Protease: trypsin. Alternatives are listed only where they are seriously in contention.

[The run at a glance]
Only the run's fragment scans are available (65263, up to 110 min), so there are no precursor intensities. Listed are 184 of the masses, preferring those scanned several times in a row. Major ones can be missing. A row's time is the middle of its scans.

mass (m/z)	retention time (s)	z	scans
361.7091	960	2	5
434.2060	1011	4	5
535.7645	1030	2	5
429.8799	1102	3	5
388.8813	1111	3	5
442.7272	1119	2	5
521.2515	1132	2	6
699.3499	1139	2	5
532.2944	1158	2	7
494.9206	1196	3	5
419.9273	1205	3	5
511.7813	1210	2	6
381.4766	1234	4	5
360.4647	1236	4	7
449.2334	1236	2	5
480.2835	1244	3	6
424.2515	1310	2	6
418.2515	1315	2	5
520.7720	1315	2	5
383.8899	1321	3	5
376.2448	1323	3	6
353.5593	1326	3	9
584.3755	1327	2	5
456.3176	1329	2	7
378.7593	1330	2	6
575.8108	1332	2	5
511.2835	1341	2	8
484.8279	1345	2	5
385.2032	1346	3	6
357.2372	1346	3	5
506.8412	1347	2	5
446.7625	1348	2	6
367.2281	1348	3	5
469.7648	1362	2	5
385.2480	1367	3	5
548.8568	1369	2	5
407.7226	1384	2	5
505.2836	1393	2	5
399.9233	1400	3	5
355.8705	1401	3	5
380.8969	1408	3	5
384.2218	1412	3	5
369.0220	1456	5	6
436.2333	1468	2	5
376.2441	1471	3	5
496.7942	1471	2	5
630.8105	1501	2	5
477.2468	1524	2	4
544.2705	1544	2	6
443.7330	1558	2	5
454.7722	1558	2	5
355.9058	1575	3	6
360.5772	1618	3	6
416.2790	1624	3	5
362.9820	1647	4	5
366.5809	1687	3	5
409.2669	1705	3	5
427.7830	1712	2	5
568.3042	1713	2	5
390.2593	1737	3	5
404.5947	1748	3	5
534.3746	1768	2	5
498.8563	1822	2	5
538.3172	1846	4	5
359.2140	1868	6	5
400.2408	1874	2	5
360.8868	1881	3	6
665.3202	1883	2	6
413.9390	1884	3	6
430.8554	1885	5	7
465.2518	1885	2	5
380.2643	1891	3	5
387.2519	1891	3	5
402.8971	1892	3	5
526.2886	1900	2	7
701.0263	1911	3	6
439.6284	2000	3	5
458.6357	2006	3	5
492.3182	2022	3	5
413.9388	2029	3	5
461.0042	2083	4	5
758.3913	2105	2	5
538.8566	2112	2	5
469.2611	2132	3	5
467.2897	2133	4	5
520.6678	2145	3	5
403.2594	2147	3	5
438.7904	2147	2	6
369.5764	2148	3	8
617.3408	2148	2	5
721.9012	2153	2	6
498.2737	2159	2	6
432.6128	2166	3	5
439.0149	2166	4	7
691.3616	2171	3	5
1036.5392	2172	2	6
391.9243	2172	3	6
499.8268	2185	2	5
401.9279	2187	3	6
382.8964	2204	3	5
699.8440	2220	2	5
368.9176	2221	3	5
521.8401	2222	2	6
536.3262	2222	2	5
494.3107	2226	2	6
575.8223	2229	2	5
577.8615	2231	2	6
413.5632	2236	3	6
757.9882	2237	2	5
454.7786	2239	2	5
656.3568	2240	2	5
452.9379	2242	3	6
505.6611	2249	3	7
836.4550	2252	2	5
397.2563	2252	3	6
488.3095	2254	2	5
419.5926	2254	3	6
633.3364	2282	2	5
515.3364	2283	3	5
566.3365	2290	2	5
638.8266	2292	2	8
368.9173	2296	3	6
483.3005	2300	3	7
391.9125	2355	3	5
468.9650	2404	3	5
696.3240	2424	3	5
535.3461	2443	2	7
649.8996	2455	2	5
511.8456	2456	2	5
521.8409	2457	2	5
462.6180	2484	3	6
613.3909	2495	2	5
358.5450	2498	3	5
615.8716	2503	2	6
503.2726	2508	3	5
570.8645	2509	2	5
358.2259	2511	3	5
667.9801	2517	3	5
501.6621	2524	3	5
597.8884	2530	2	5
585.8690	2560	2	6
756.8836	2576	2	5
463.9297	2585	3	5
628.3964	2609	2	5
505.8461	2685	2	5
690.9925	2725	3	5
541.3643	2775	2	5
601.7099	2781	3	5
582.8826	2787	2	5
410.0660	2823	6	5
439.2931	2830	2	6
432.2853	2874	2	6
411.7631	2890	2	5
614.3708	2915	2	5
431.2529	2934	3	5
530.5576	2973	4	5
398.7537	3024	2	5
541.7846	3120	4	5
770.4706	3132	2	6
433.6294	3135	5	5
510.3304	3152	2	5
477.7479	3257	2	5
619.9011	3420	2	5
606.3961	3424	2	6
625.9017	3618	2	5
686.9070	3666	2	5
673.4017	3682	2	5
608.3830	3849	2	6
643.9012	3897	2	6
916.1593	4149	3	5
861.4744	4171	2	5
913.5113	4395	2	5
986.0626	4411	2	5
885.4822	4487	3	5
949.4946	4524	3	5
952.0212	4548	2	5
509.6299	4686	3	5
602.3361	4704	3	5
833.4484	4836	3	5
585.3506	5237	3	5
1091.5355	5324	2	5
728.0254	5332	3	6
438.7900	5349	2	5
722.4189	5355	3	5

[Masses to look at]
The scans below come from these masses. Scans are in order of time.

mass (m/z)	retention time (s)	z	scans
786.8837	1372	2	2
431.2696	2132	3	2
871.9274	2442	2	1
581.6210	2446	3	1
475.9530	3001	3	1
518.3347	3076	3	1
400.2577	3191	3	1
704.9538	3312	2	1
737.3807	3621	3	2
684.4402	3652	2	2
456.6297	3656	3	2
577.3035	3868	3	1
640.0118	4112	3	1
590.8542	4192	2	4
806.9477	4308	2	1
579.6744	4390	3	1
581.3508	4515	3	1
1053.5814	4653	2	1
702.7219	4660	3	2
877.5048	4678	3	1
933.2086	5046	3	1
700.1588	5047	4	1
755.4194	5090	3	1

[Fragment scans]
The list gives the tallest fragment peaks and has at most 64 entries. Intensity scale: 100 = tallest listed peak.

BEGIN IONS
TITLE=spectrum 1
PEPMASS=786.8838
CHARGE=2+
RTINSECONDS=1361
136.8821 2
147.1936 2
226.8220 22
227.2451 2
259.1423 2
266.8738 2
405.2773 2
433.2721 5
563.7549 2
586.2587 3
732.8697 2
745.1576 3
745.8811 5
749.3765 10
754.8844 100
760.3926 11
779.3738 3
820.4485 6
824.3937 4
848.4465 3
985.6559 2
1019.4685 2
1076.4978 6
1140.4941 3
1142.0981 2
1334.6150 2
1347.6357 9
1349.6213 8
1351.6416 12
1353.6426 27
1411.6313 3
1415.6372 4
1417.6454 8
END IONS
Candidate: [TMTpro]-QGGSDVM[Oxidation]SNTTR - highly likely
Fragment ions:
ion	m/z
y7	824.3937
y11	1140.4941
b1	433.2721
b5	749.3765
b6	848.4465
y2-17	259.1423
y7-64	760.3926
y11-64	1076.4978
a1	405.2773
a6	820.4485
parent-64(2+)	754.8844

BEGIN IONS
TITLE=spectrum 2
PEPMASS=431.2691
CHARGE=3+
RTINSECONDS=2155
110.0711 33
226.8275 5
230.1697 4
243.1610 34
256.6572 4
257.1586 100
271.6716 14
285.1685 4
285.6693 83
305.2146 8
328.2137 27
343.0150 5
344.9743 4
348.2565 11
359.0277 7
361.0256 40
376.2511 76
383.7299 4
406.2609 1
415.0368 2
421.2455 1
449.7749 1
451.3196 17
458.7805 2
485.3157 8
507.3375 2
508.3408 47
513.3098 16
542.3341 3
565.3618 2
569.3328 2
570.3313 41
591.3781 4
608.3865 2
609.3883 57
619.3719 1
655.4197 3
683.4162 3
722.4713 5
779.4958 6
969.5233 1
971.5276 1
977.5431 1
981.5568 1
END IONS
Candidate: [TMTpro]-AHGITGK[TMTpro] - almost certain
Fragment ions:
ion	m/z
y1	451.3196
y2	508.3408
y3	609.3883
y4	722.4713
y5	779.4958
y6(2+)	458.7805
b1	376.2511
b2	513.3098
b2(2+)	257.1586
b3	570.3313
b3(2+)	285.6693
b4	683.4162
b6(2+)	421.2455
y3-18	591.3781
y6-18(2+)	449.7749
b5-18(2+)	383.7299
a1	348.2565
a2	485.3157
a3	542.3341
a4	655.4197
immonium H	110.0711
cleaved tag	305.2146

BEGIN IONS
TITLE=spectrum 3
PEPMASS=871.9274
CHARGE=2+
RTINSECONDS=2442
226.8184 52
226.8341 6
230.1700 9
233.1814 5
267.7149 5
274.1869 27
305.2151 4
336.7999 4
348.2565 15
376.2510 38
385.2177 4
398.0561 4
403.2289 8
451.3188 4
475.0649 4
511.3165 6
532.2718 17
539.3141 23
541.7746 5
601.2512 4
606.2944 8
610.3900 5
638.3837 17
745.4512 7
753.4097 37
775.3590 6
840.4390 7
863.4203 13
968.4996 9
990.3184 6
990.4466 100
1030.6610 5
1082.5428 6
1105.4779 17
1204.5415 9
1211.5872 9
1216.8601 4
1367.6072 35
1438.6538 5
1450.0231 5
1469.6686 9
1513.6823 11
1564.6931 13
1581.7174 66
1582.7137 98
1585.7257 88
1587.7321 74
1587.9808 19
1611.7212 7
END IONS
Candidate: [TMTpro]-AYVDSQNEEEVR - almost certain
Fragment ions:
ion	m/z
y2	274.1869
y3	403.2289
y4	532.2718
y6	775.3590
y8	990.4466
y9	1105.4779
y10	1204.5415
y11	1367.6072
b1	376.2510
b2	539.3141
b3	638.3837
b4	753.4097
b5	840.4390
b6	968.4996
b7	1082.5428
b8	1211.5872
b10	1469.6686
y3-18	385.2177
a1	348.2565
a2	511.3165
a3	610.3900
parent-17(2+)	863.4203
cleaved tag	305.2151

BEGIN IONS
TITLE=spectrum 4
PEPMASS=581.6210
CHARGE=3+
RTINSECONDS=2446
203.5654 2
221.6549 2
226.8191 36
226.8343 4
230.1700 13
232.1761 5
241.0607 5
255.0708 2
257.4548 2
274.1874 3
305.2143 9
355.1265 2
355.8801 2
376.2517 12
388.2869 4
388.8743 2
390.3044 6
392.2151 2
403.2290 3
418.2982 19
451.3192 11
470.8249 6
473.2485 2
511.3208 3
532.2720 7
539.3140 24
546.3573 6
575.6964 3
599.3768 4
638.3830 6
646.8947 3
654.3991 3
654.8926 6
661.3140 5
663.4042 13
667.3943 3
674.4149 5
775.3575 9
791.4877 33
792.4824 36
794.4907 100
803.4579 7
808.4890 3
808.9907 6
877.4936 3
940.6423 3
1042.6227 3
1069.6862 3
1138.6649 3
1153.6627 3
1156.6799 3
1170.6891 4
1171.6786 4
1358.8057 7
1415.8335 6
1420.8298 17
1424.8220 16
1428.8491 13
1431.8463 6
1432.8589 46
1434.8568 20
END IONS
The same neutral mass as scan 3, at another charge and at about the same time. Shared peaks include scan 3's b1, b2, b3, y2, y3, y4 and y6.
Candidate: [TMTpro]-AYVDSQNEEEVR - highly likely
Fragment ions:
ion	m/z
y2	274.1874
y3	403.2290
y4	532.2720
y5	661.3140
y6	775.3575
b1	376.2517
b2	539.3140
b3	638.3830
a2	511.3208
cleaved tag	305.2143

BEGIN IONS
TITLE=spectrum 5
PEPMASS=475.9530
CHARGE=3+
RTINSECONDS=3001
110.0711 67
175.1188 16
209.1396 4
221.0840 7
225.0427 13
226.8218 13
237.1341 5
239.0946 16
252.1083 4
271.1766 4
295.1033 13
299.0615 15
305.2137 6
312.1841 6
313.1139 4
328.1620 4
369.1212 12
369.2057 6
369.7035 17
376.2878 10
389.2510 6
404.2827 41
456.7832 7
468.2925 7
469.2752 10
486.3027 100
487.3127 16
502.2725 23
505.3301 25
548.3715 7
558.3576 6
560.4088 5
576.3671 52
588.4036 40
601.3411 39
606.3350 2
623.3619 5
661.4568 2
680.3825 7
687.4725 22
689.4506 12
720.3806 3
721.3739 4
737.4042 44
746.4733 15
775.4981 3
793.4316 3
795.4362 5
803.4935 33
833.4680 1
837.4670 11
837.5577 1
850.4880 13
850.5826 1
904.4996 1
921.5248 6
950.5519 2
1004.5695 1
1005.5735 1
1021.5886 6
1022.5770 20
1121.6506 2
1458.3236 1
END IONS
Candidate: [TMTpro]-VTALGGHPTLR - almost certain
Fragment ions:
ion	m/z
y1	175.1188
y3	389.2510
y4	486.3027
y5	623.3619
y5(2+)	312.1841
y6	680.3825
y7	737.4042
y7(2+)	369.2057
y8	850.4880
y9	921.5248
y10	1022.5770
b1	404.2827
b2	505.3301
b3	576.3671
b4	689.4506
b5	746.4733
b6	803.4935
y2-17	271.1766
y4-18	468.2925
y4-17	469.2752
y5-17	606.3350
y7-17	720.3806
y8-17	833.4680
y9-17	904.4996
y10-18	1004.5695
b3-18	558.3576
a1	376.2878
a3	548.3715
a4	661.4568
a6	775.4981
int GGH	252.1083
immonium H	110.0711
cleaved tag	305.2137
y10-18 M+1	1005.5735
Another precursor seems to contribute: [TMTpro]-VAIVHVNNVR, charge 3, m/z 475.63; its peaks: y4 502.2725, b3 588.4036, y5 601.3411, b4 687.4725, y7 837.4670, y8 950.5519, y9 1021.5886

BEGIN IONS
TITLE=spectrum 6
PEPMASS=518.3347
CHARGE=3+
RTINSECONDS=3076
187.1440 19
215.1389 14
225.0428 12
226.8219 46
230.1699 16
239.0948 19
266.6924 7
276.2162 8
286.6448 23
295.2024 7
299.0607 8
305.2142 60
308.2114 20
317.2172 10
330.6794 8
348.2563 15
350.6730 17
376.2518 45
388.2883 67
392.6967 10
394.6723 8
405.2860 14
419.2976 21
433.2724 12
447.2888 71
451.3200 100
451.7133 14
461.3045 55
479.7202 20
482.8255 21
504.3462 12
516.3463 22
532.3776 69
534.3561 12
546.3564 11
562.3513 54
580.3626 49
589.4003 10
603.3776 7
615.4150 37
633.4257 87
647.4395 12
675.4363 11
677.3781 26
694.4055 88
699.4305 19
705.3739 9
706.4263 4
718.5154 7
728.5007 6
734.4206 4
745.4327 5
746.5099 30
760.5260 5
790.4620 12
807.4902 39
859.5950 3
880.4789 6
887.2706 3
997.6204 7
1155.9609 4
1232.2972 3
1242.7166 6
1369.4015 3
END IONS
Candidate: VK[TMTpro]TLLNEK[TMTpro] - almost certain
Fragment ions:
ion	m/z
y1	451.3200
y2	580.3626
y3	694.4055
y4	807.4902
b2	532.3776
b2(2+)	266.6924
b3	633.4257
b3(2+)	317.2172
b4	746.5099
b5	859.5950
y2-18	562.3513
y3-17	677.3781
y4-17	790.4620
b3-18	615.4150
b3-18(2+)	308.2114
b4-18	728.5007
a4	718.5154
int TL-28	187.1440
int TL	215.1389
int K[TMTpro]T-18	516.3463
int K[TMTpro]T	534.3561
int K[TMTpro]TL	647.4395
int K[TMTpro]TLL	760.5260
cleaved tag	305.2142

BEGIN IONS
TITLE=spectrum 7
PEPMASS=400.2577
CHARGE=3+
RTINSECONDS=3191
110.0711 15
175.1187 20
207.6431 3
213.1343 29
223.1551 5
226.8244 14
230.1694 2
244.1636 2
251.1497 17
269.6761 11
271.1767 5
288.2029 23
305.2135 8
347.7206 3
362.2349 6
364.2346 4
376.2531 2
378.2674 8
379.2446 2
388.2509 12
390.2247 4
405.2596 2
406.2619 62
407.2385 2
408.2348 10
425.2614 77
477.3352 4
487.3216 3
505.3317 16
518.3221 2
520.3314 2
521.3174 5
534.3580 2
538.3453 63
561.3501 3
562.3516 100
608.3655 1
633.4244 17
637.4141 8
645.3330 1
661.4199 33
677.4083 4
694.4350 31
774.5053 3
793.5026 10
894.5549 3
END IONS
Candidate: [TMTpro]-TVGVIHLR - almost certain
Fragment ions:
ion	m/z
y1	175.1187
y2	288.2029
y3	425.2614
y3(2+)	213.1343
y4	538.3453
y4(2+)	269.6761
y5	637.4141
y6	694.4350
y6(2+)	347.7206
y7	793.5026
b1	406.2619
b2	505.3317
b3	562.3516
b4	661.4199
b5	774.5053
y2-17	271.1767
y3-17	408.2348
y4-18	520.3314
y4-17	521.3174
y6-17	677.4083
b2-18	487.3216
a1	378.2674
a2	477.3352
a3	534.3580
a4	633.4244
int IH-28	223.1551
int IH	251.1497
int IHL	364.2346
int GVIH	407.2385
immonium H	110.0711
cleaved tag	305.2135

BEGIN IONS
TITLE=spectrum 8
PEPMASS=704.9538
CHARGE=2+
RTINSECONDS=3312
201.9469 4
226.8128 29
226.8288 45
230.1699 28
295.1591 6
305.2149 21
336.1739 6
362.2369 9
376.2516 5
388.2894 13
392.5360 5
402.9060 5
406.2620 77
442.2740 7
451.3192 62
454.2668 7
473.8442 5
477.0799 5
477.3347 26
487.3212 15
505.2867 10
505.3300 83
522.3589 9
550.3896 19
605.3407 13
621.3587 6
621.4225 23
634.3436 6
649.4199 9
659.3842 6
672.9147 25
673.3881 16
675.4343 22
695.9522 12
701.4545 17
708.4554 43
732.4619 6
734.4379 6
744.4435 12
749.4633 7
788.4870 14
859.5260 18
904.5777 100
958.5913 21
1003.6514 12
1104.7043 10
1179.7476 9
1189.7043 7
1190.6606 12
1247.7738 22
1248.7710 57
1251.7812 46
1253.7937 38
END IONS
Candidate: [TMTpro]-TVPVSAVK[TMTpro] - almost certain
Fragment ions:
ion	m/z
y1	451.3192
y2	550.3896
y3	621.4225
y4	708.4554
y6	904.5777
y7	1003.6514
b1	406.2620
b2	505.3300
b4	701.4545
b5	788.4870
b6	859.5260
b7	958.5913
b2-18	487.3212
a2	477.3347
parent-18(2+)	695.9522
int PVSAV	454.2668
cleaved tag	305.2149

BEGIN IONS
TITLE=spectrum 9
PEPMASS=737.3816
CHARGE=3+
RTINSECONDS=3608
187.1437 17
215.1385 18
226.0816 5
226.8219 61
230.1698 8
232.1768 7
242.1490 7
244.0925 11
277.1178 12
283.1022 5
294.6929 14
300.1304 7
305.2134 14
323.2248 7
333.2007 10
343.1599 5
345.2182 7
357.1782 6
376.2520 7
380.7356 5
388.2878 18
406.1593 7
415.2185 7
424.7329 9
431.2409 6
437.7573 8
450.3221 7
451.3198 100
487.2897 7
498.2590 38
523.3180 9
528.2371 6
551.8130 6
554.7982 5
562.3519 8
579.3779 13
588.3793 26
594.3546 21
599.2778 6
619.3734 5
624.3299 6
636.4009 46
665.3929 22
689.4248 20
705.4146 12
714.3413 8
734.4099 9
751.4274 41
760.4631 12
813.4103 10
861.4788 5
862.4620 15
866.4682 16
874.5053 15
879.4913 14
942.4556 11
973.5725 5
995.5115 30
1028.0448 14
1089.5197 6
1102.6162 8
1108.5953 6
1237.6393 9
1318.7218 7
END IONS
Candidate: TLAEGQNVEFEIQDGQK[TMTpro] - almost certain
Fragment ions:
ion	m/z
y1	451.3198
y2	579.3779
y3	636.4009
y4	751.4274
y5	879.4913
b2	215.1385
b4	415.2185
b7	714.3413
b8	813.4103
b9	942.4556
b10	1089.5197
y2-17	562.3519
y3-17	619.3734
y5-18	861.4788
y5-17	862.4620
y5-18(2+)	431.2409
a2	187.1437
int GQN	300.1304
int NVE	343.1599
int IQD	357.1782
int EFE	406.1593
cleaved tag	305.2134

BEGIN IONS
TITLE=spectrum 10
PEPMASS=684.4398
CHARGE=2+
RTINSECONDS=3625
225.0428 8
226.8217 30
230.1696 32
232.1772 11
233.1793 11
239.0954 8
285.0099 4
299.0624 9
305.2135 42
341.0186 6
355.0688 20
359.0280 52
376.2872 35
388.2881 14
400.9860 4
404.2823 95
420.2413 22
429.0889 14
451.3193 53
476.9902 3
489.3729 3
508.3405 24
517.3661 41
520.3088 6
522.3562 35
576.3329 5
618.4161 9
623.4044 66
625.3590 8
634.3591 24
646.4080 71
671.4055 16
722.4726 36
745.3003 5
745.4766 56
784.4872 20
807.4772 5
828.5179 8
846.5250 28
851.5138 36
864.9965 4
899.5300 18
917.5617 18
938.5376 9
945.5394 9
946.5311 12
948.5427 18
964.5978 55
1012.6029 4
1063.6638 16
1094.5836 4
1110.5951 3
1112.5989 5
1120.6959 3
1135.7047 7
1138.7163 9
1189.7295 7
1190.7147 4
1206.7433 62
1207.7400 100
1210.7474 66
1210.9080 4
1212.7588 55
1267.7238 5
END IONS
Candidate: [TMTpro]-VIEVTAK[TMTpro] - almost certain
Fragment ions:
ion	m/z
y1	451.3193
y2	522.3562
y3	623.4044
y4	722.4726
y5	851.5138
y6	964.5978
b1	404.2823
b2	517.3661
b3	646.4080
b4	745.4766
b5	846.5250
b6	917.5617
b5-18	828.5179
a1	376.2872
a2	489.3729
a3	618.4161
cleaved tag	305.2135

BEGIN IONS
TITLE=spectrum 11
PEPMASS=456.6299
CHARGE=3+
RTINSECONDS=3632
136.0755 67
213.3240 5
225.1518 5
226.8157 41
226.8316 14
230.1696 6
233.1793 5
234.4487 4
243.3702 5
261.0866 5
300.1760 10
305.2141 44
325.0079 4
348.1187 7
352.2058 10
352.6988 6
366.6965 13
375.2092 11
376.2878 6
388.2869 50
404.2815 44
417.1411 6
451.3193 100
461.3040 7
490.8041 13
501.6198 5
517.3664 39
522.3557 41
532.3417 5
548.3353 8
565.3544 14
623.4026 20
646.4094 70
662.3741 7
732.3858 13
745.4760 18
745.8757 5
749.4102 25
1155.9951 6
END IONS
Same neutral mass as scan 10, at another charge and at about the same time. Shared peaks include that scan's b1, b2, b3, b4, y1, y2 and y3.
Candidate: [TMTpro]-VIEVTAK[TMTpro] - almost certain
Fragment ions:
ion	m/z
y1	451.3193
y2	522.3557
y3	623.4026
b1	404.2815
b2	517.3664
b3	646.4094
b4	745.4760
a1	376.2878
cleaved tag	305.2141

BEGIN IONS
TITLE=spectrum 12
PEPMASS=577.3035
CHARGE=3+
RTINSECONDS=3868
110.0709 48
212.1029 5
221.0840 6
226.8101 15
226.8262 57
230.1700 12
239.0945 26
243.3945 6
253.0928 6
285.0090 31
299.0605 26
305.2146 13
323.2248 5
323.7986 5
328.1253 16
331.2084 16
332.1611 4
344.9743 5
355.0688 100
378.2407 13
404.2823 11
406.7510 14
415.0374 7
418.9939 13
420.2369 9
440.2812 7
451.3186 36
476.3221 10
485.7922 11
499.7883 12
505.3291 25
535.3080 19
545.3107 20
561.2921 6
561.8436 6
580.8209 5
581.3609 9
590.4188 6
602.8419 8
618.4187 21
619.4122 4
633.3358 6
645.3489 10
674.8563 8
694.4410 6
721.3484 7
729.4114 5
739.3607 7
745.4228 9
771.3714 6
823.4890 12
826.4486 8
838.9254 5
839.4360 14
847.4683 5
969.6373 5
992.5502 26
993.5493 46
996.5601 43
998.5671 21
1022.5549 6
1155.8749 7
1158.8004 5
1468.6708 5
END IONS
Candidate: [TMTpro]-VTIHGWAYGIHDG - almost certain
Fragment ions:
ion	m/z
y3	328.1253
b1	404.2823
b2	505.3291
b3	618.4187
b4(2+)	378.2407
b5(2+)	406.7510
b6	998.5671
b6(2+)	499.7883
b7(2+)	535.3080
b9(2+)	645.3489
y4-18(2+)	212.1029
a3	590.4188
immonium H	110.0709
cleaved tag	305.2146

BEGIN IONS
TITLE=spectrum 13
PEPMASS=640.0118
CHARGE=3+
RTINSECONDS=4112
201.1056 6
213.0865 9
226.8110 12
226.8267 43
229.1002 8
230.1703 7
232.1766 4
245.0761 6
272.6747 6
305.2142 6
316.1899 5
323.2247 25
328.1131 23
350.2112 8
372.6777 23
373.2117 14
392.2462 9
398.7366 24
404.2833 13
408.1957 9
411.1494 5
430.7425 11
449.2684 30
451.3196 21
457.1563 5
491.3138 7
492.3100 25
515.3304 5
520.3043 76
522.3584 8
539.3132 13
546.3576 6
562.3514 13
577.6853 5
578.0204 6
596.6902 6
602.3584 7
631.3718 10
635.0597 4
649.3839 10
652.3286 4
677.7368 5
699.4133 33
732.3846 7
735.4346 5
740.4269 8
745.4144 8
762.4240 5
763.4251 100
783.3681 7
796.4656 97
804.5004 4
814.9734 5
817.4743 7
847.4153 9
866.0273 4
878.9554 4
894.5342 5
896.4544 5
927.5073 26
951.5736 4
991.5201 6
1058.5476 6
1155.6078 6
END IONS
Candidate: [TMTpro]-VSASNPMMPPSIGAVR - almost certain
Fragment ions:
ion	m/z
y5	515.3304
y6	602.3584
y7	699.4133
y7(2+)	350.2112
y8	796.4656
y8(2+)	398.7366
y9	927.5073
y10	1058.5476
y11	1155.6078
b1	404.2833
b2	491.3138
b3	562.3514
b4	649.3839
b5	763.4251
b7	991.5201
b4-18	631.3718
b5-18	745.4144
a5	735.4346
int PM-28	201.1056
int PM	229.1002
cleaved tag	305.2142

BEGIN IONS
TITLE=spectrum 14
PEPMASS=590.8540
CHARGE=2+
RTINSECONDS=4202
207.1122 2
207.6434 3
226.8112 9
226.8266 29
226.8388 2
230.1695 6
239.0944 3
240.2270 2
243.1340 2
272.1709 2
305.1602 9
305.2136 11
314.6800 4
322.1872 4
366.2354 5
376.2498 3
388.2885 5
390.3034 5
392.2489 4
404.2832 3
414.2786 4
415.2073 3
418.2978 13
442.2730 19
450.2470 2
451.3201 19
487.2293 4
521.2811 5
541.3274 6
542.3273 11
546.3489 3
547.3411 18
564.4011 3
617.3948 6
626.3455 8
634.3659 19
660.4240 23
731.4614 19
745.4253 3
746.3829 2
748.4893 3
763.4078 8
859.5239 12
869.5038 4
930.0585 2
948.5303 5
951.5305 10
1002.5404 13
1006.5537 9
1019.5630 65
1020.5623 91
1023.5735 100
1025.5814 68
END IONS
Candidate: [TMTpro]-LELAQFR - almost certain
Fragment ions:
ion	m/z
y2	322.1872
y3	450.2470
y4	521.2811
y5	634.3659
y6	763.4078
b1	418.2978
b2	547.3411
b3	660.4240
b4	731.4614
b5	859.5239
y2-17	305.1602
y6-17	746.3829
a1	390.3034
cleaved tag	305.2136

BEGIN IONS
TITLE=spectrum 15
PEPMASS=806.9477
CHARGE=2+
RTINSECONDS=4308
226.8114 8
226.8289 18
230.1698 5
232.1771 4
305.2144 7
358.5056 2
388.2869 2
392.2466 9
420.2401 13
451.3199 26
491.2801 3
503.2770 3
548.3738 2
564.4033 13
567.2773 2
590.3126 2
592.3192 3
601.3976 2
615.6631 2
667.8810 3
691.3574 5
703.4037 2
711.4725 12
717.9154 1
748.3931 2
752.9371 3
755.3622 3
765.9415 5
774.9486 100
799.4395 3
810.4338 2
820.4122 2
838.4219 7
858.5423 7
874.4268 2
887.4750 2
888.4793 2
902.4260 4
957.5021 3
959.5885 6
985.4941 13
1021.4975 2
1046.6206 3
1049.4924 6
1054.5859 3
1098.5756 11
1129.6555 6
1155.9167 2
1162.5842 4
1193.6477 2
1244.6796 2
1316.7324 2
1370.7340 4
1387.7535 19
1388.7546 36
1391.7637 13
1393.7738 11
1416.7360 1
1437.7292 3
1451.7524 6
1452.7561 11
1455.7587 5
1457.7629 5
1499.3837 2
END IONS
Candidate: [TMTpro]-DM[Oxidation]STFFIK[TMTpro] - almost certain
Fragment ions:
ion	m/z
y1	451.3199
y2	564.4033
y3	711.4725
y4	858.5423
y5	959.5885
y6	1046.6206
y7	1193.6477
b1	420.2401
b2	567.2773
b4	755.3622
b5	902.4260
b6	1049.4924
b7	1162.5842
y7-64	1129.6555
b2-64	503.2770
b3-64	590.3126
b4-64	691.3574
b5-64	838.4219
b6-64	985.4941
b7-64	1098.5756
a1	392.2466
a5	874.4268
a6	1021.4975
parent-64(2+)	774.9486
cleaved tag	305.2144

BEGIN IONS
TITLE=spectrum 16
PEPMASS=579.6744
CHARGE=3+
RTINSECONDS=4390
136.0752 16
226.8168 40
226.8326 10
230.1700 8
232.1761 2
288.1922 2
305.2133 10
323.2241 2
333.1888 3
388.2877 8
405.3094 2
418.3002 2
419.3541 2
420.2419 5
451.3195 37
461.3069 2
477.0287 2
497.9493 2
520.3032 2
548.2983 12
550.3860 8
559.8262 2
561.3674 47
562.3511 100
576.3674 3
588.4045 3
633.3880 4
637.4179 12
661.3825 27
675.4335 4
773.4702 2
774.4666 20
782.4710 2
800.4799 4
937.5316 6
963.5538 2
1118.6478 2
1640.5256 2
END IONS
Candidate: [TMTpro]-DQLLYYSVK[TMTpro] - almost certain
Fragment ions:
ion	m/z
y1	451.3195
y2	550.3860
y3	637.4179
y4	800.4799
y5	963.5538
b1	420.2419
b2	548.2983
b3	661.3825
b4	774.4666
b5	937.5316
y4-18	782.4710
a2	520.3032
a3	633.3880
immonium Y	136.0752
cleaved tag	305.2133

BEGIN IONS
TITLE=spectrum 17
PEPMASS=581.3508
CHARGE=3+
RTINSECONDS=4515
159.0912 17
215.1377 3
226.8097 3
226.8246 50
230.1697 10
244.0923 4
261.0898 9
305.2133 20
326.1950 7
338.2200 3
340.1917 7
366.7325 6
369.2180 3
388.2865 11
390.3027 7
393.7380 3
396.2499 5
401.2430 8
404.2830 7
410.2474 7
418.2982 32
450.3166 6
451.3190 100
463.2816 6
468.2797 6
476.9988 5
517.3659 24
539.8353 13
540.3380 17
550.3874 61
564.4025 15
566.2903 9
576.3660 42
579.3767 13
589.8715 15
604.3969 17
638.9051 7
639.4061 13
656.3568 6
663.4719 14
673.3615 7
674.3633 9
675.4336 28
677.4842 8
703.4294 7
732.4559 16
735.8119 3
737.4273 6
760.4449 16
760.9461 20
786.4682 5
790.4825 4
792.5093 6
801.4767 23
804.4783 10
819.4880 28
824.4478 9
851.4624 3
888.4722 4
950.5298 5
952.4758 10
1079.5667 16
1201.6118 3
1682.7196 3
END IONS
Candidate: [TMTpro]-TGLVGSMEIVK[TMTpro] - almost certain
Fragment ions:
ion	m/z
y1	451.3190
y2	550.3874
y3	663.4719
y4	792.5093
b2	463.2816
b3	576.3660
b4	675.4336
b5	732.4559
b6	819.4880
b7	950.5298
b8	1079.5667
b6-18	801.4767
cleaved tag	305.2133

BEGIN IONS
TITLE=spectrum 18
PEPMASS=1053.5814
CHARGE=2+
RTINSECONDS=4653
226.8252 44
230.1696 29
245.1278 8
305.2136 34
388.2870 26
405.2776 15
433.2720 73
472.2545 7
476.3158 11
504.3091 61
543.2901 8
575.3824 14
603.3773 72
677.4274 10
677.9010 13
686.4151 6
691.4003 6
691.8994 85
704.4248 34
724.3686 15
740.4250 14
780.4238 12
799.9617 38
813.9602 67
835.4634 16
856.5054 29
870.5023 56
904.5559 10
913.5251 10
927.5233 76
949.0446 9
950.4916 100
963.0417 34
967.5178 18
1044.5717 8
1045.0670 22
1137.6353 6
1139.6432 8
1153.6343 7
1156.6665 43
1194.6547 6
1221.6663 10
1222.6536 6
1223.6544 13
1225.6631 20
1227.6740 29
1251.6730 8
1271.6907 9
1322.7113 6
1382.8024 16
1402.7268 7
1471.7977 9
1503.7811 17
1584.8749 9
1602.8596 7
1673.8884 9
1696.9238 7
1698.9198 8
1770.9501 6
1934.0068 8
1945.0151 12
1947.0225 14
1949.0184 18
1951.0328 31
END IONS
Candidate: [TMTpro]-QAVTMDK[TMTpro]PFLNAY - almost certain
Fragment ions:
ion	m/z
y6	724.3686
y7	1156.6665
y8	1271.6907
y9	1402.7268
y10	1503.7811
y11	1602.8596
y12	1673.8884
b1	433.2720
b2	504.3091
b3	603.3773
b4	704.4248
b5	835.4634
b6	950.4916
b7	1382.8024
b7(2+)	691.8994
b8(2+)	740.4250
b9(2+)	813.9602
b10(2+)	870.5023
b11(2+)	927.5233
b12(2+)	963.0417
y7-17	1139.6432
b4-18	686.4151
a1	405.2776
a2	476.3158
a3	575.3824
parent-18(2+)	1044.5717
parent-17(2+)	1045.0670
int PF	245.1278
int PFLN	472.2545
int PFLNA	543.2901
int K[TMTpro]PF	677.4274
int TMDK[TMTpro]	780.4238
cleaved tag	305.2136

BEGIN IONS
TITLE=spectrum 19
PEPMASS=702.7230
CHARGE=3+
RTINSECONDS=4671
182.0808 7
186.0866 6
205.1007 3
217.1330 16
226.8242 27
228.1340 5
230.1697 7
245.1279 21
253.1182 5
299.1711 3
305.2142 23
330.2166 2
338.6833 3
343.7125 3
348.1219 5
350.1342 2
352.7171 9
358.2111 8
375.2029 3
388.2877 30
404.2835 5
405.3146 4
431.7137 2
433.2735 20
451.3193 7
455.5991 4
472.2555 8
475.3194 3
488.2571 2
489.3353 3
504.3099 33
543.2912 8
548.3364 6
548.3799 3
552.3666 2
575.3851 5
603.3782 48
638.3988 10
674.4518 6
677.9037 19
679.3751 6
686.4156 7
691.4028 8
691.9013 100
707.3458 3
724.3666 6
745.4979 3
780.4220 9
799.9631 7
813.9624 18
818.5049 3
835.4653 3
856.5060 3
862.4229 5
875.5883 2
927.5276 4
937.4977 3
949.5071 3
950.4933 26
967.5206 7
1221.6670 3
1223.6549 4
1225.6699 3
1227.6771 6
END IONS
The same neutral mass as scan 18, at another charge and at about the same time. Shared peaks include that scan's b2, b3, b5, b6, b7(2+), b9(2+), b11(2+) and y6.
Candidate: [TMTpro]-QAVTMDK[TMTpro]PFLNAY - almost certain
Fragment ions:
ion	m/z
y1	182.0808
y2	253.1182
y6	724.3666
b1	433.2735
b2	504.3099
b3	603.3782
b5	835.4653
b6	950.4933
b7(2+)	691.9013
b9(2+)	813.9624
b11(2+)	927.5276
y3-17	350.1342
y6-17	707.3458
b4-18	686.4156
a3	575.3851
int NA	186.0866
int PF-28	217.1330
int LN	228.1340
int PF	245.1279
int LNA	299.1711
int TMD	348.1219
int PFL	358.2111
int FLN	375.2029
int PFLN	472.2555
int PFLNA	543.2912
int DK[TMTpro]	548.3364
int MDK[TMTpro]	679.3751
int TMDK[TMTpro]	780.4220
cleaved tag	305.2142

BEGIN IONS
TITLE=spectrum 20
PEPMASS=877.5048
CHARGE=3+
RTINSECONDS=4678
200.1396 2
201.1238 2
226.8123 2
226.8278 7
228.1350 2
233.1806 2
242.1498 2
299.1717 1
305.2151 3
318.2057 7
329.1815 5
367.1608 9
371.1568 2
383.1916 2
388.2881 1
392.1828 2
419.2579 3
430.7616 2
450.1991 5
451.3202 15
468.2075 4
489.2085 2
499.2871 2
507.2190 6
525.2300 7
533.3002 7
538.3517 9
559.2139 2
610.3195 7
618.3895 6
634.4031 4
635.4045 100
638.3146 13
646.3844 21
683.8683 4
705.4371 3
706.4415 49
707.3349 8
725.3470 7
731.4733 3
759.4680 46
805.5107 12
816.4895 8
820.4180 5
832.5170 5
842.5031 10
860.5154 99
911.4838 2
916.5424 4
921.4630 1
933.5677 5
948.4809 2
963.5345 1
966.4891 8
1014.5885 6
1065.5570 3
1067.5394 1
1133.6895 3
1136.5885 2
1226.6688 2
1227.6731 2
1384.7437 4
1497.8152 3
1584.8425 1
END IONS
Candidate: [TMTpro]-NNLLTPGPDTGISLQVAPSK[TMTpro] - almost certain
Fragment ions:
ion	m/z
y1	451.3202
y2	538.3517
y3	635.4045
y3(2+)	318.2057
y4	706.4415
y5	805.5107
y6	933.5677
y8	1133.6895
b1	419.2579
b2	533.3002
b3	646.3844
b4	759.4680
b5	860.5154
b7	1014.5885
b9	1226.6688
b11	1384.7437
b12	1497.8152
b13	1584.8425
y6-17	916.5424
b5-18	842.5031
a3	618.3895
a4	731.4733
a5	832.5170
int NL-28	200.1396
int IS	201.1238
int NL	228.1350
int LQ	242.1498
int QVA	299.1717
int SLQ	329.1815
int PGPD	367.1608
int GPDT	371.1568
int PGPDT	468.2075
int PGPDTG	525.2300
cleaved tag	305.2151
b9 M+1	1227.6731

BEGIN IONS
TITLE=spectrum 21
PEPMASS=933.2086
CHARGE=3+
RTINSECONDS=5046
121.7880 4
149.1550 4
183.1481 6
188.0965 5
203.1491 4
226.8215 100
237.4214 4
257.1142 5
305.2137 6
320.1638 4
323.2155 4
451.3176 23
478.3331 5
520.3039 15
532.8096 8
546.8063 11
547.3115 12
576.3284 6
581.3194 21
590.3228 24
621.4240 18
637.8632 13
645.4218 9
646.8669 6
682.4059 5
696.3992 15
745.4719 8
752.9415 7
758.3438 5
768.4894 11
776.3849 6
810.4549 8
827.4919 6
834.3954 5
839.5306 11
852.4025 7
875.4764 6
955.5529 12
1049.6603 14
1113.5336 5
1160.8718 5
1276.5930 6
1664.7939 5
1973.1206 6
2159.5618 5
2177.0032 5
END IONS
Candidate: [TMTpro]-SQPPLQHSIVLDEPIAFGIK[TMTpro] - almost certain
Fragment ions:
ion	m/z
y1	451.3176
y3	621.4240
y4	768.4894
y5	839.5306
y7	1049.6603
b2	520.3039
b5	827.4919
b6	955.5529
b7(2+)	546.8063
b8(2+)	590.3228
b9(2+)	646.8669
b10(2+)	696.3992
b11(2+)	752.9415
b12(2+)	810.4549
b8-18(2+)	581.3194
b9-18(2+)	637.8632
cleaved tag	305.2137
b7(2+) M+1	547.3115

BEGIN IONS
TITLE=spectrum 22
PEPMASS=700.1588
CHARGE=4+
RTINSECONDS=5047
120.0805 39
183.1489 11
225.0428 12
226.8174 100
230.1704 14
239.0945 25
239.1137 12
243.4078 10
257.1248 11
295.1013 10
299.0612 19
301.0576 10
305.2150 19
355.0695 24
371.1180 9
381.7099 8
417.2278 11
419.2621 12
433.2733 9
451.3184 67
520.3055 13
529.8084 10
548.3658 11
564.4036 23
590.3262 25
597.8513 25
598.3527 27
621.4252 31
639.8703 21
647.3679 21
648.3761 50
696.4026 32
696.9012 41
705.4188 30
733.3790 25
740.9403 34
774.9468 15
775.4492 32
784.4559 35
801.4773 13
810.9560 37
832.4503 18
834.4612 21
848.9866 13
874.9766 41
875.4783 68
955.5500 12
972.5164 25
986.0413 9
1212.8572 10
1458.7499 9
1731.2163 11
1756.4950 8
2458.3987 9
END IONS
The same neutral mass as scan 21, at another charge and at about the same time. Shared peaks include that scan's b2, b6, b8(2+), b10(2+), y1 and y3.
Candidate: [TMTpro]-SQPPLQHSIVLDEPIAFGIK[TMTpro] - highly likely
Fragment ions:
ion	m/z
y1	451.3184
y2	564.4036
y3	621.4252
y9(2+)	647.3679
b2	520.3055
b6	955.5500
b8(2+)	590.3262
b10(2+)	696.4026
b13(2+)	874.9766
y12-17(2+)	801.4773
immonium F	120.0805
cleaved tag	305.2150
b10(2+) M+1	696.9012
b13(2+) M+1	875.4783

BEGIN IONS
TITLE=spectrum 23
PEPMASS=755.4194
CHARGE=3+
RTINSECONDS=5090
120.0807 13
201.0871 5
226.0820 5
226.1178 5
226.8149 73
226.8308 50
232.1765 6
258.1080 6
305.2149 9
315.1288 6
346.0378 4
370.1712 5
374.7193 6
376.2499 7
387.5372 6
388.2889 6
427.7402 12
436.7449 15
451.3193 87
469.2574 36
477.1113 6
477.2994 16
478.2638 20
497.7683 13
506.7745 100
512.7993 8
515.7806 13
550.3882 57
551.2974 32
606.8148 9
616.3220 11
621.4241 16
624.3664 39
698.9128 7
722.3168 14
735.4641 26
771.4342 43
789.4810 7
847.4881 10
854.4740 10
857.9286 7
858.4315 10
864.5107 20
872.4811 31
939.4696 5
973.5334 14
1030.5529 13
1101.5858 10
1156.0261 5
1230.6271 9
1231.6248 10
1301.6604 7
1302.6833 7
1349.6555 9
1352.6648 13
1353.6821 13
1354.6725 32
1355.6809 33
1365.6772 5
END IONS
Candidate: [TMTpro]-TAFFTTGAEAVENAVK[TMTpro] - almost certain
Fragment ions:
ion	m/z
y1	451.3193
y2	550.3882
y3	621.4241
y4	735.4641
y5	864.5107
b2	477.2994
b3	624.3664
b4	771.4342
b5	872.4811
b6	973.5334
b7	1030.5529
b8	1101.5858
b9	1230.6271
b10	1301.6604
y5-17	847.4881
b5-18	854.4740
int GAE	258.1080
int ENA	315.1288
immonium F	120.0807
cleaved tag	305.2149
b9 M+1	1231.6248

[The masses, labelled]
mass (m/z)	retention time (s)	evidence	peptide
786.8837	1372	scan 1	[TMTpro]-QGGSDVM[Oxidation]SNTTR
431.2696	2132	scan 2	[TMTpro]-AHGITGK[TMTpro]
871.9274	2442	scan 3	[TMTpro]-AYVDSQNEEEVR
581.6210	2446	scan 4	[TMTpro]-AYVDSQNEEEVR
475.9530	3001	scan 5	[TMTpro]-VTALGGHPTLR
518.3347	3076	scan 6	VK[TMTpro]TLLNEK[TMTpro]
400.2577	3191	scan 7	[TMTpro]-TVGVIHLR
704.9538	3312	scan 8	[TMTpro]-TVPVSAVK[TMTpro]
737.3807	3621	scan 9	TLAEGQNVEFEIQDGQK[TMTpro]
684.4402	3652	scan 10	[TMTpro]-VIEVTAK[TMTpro]
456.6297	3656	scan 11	[TMTpro]-VIEVTAK[TMTpro]
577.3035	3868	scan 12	[TMTpro]-VTIHGWAYGIHDG
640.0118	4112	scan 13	[TMTpro]-VSASNPMMPPSIGAVR
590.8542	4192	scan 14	[TMTpro]-LELAQFR
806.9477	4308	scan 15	[TMTpro]-DM[Oxidation]STFFIK[TMTpro]
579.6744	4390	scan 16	[TMTpro]-DQLLYYSVK[TMTpro]
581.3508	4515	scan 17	[TMTpro]-TGLVGSMEIVK[TMTpro]
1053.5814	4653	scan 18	[TMTpro]-QAVTMDK[TMTpro]PFLNAY
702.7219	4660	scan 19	[TMTpro]-QAVTMDK[TMTpro]PFLNAY
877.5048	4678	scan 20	[TMTpro]-NNLLTPGPDTGISLQVAPSK[TMTpro]
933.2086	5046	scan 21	[TMTpro]-SQPPLQHSIVLDEPIAFGIK[TMTpro]
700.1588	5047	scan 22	[TMTpro]-SQPPLQHSIVLDEPIAFGIK[TMTpro]
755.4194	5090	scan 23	[TMTpro]-TAFFTTGAEAVENAVK[TMTpro]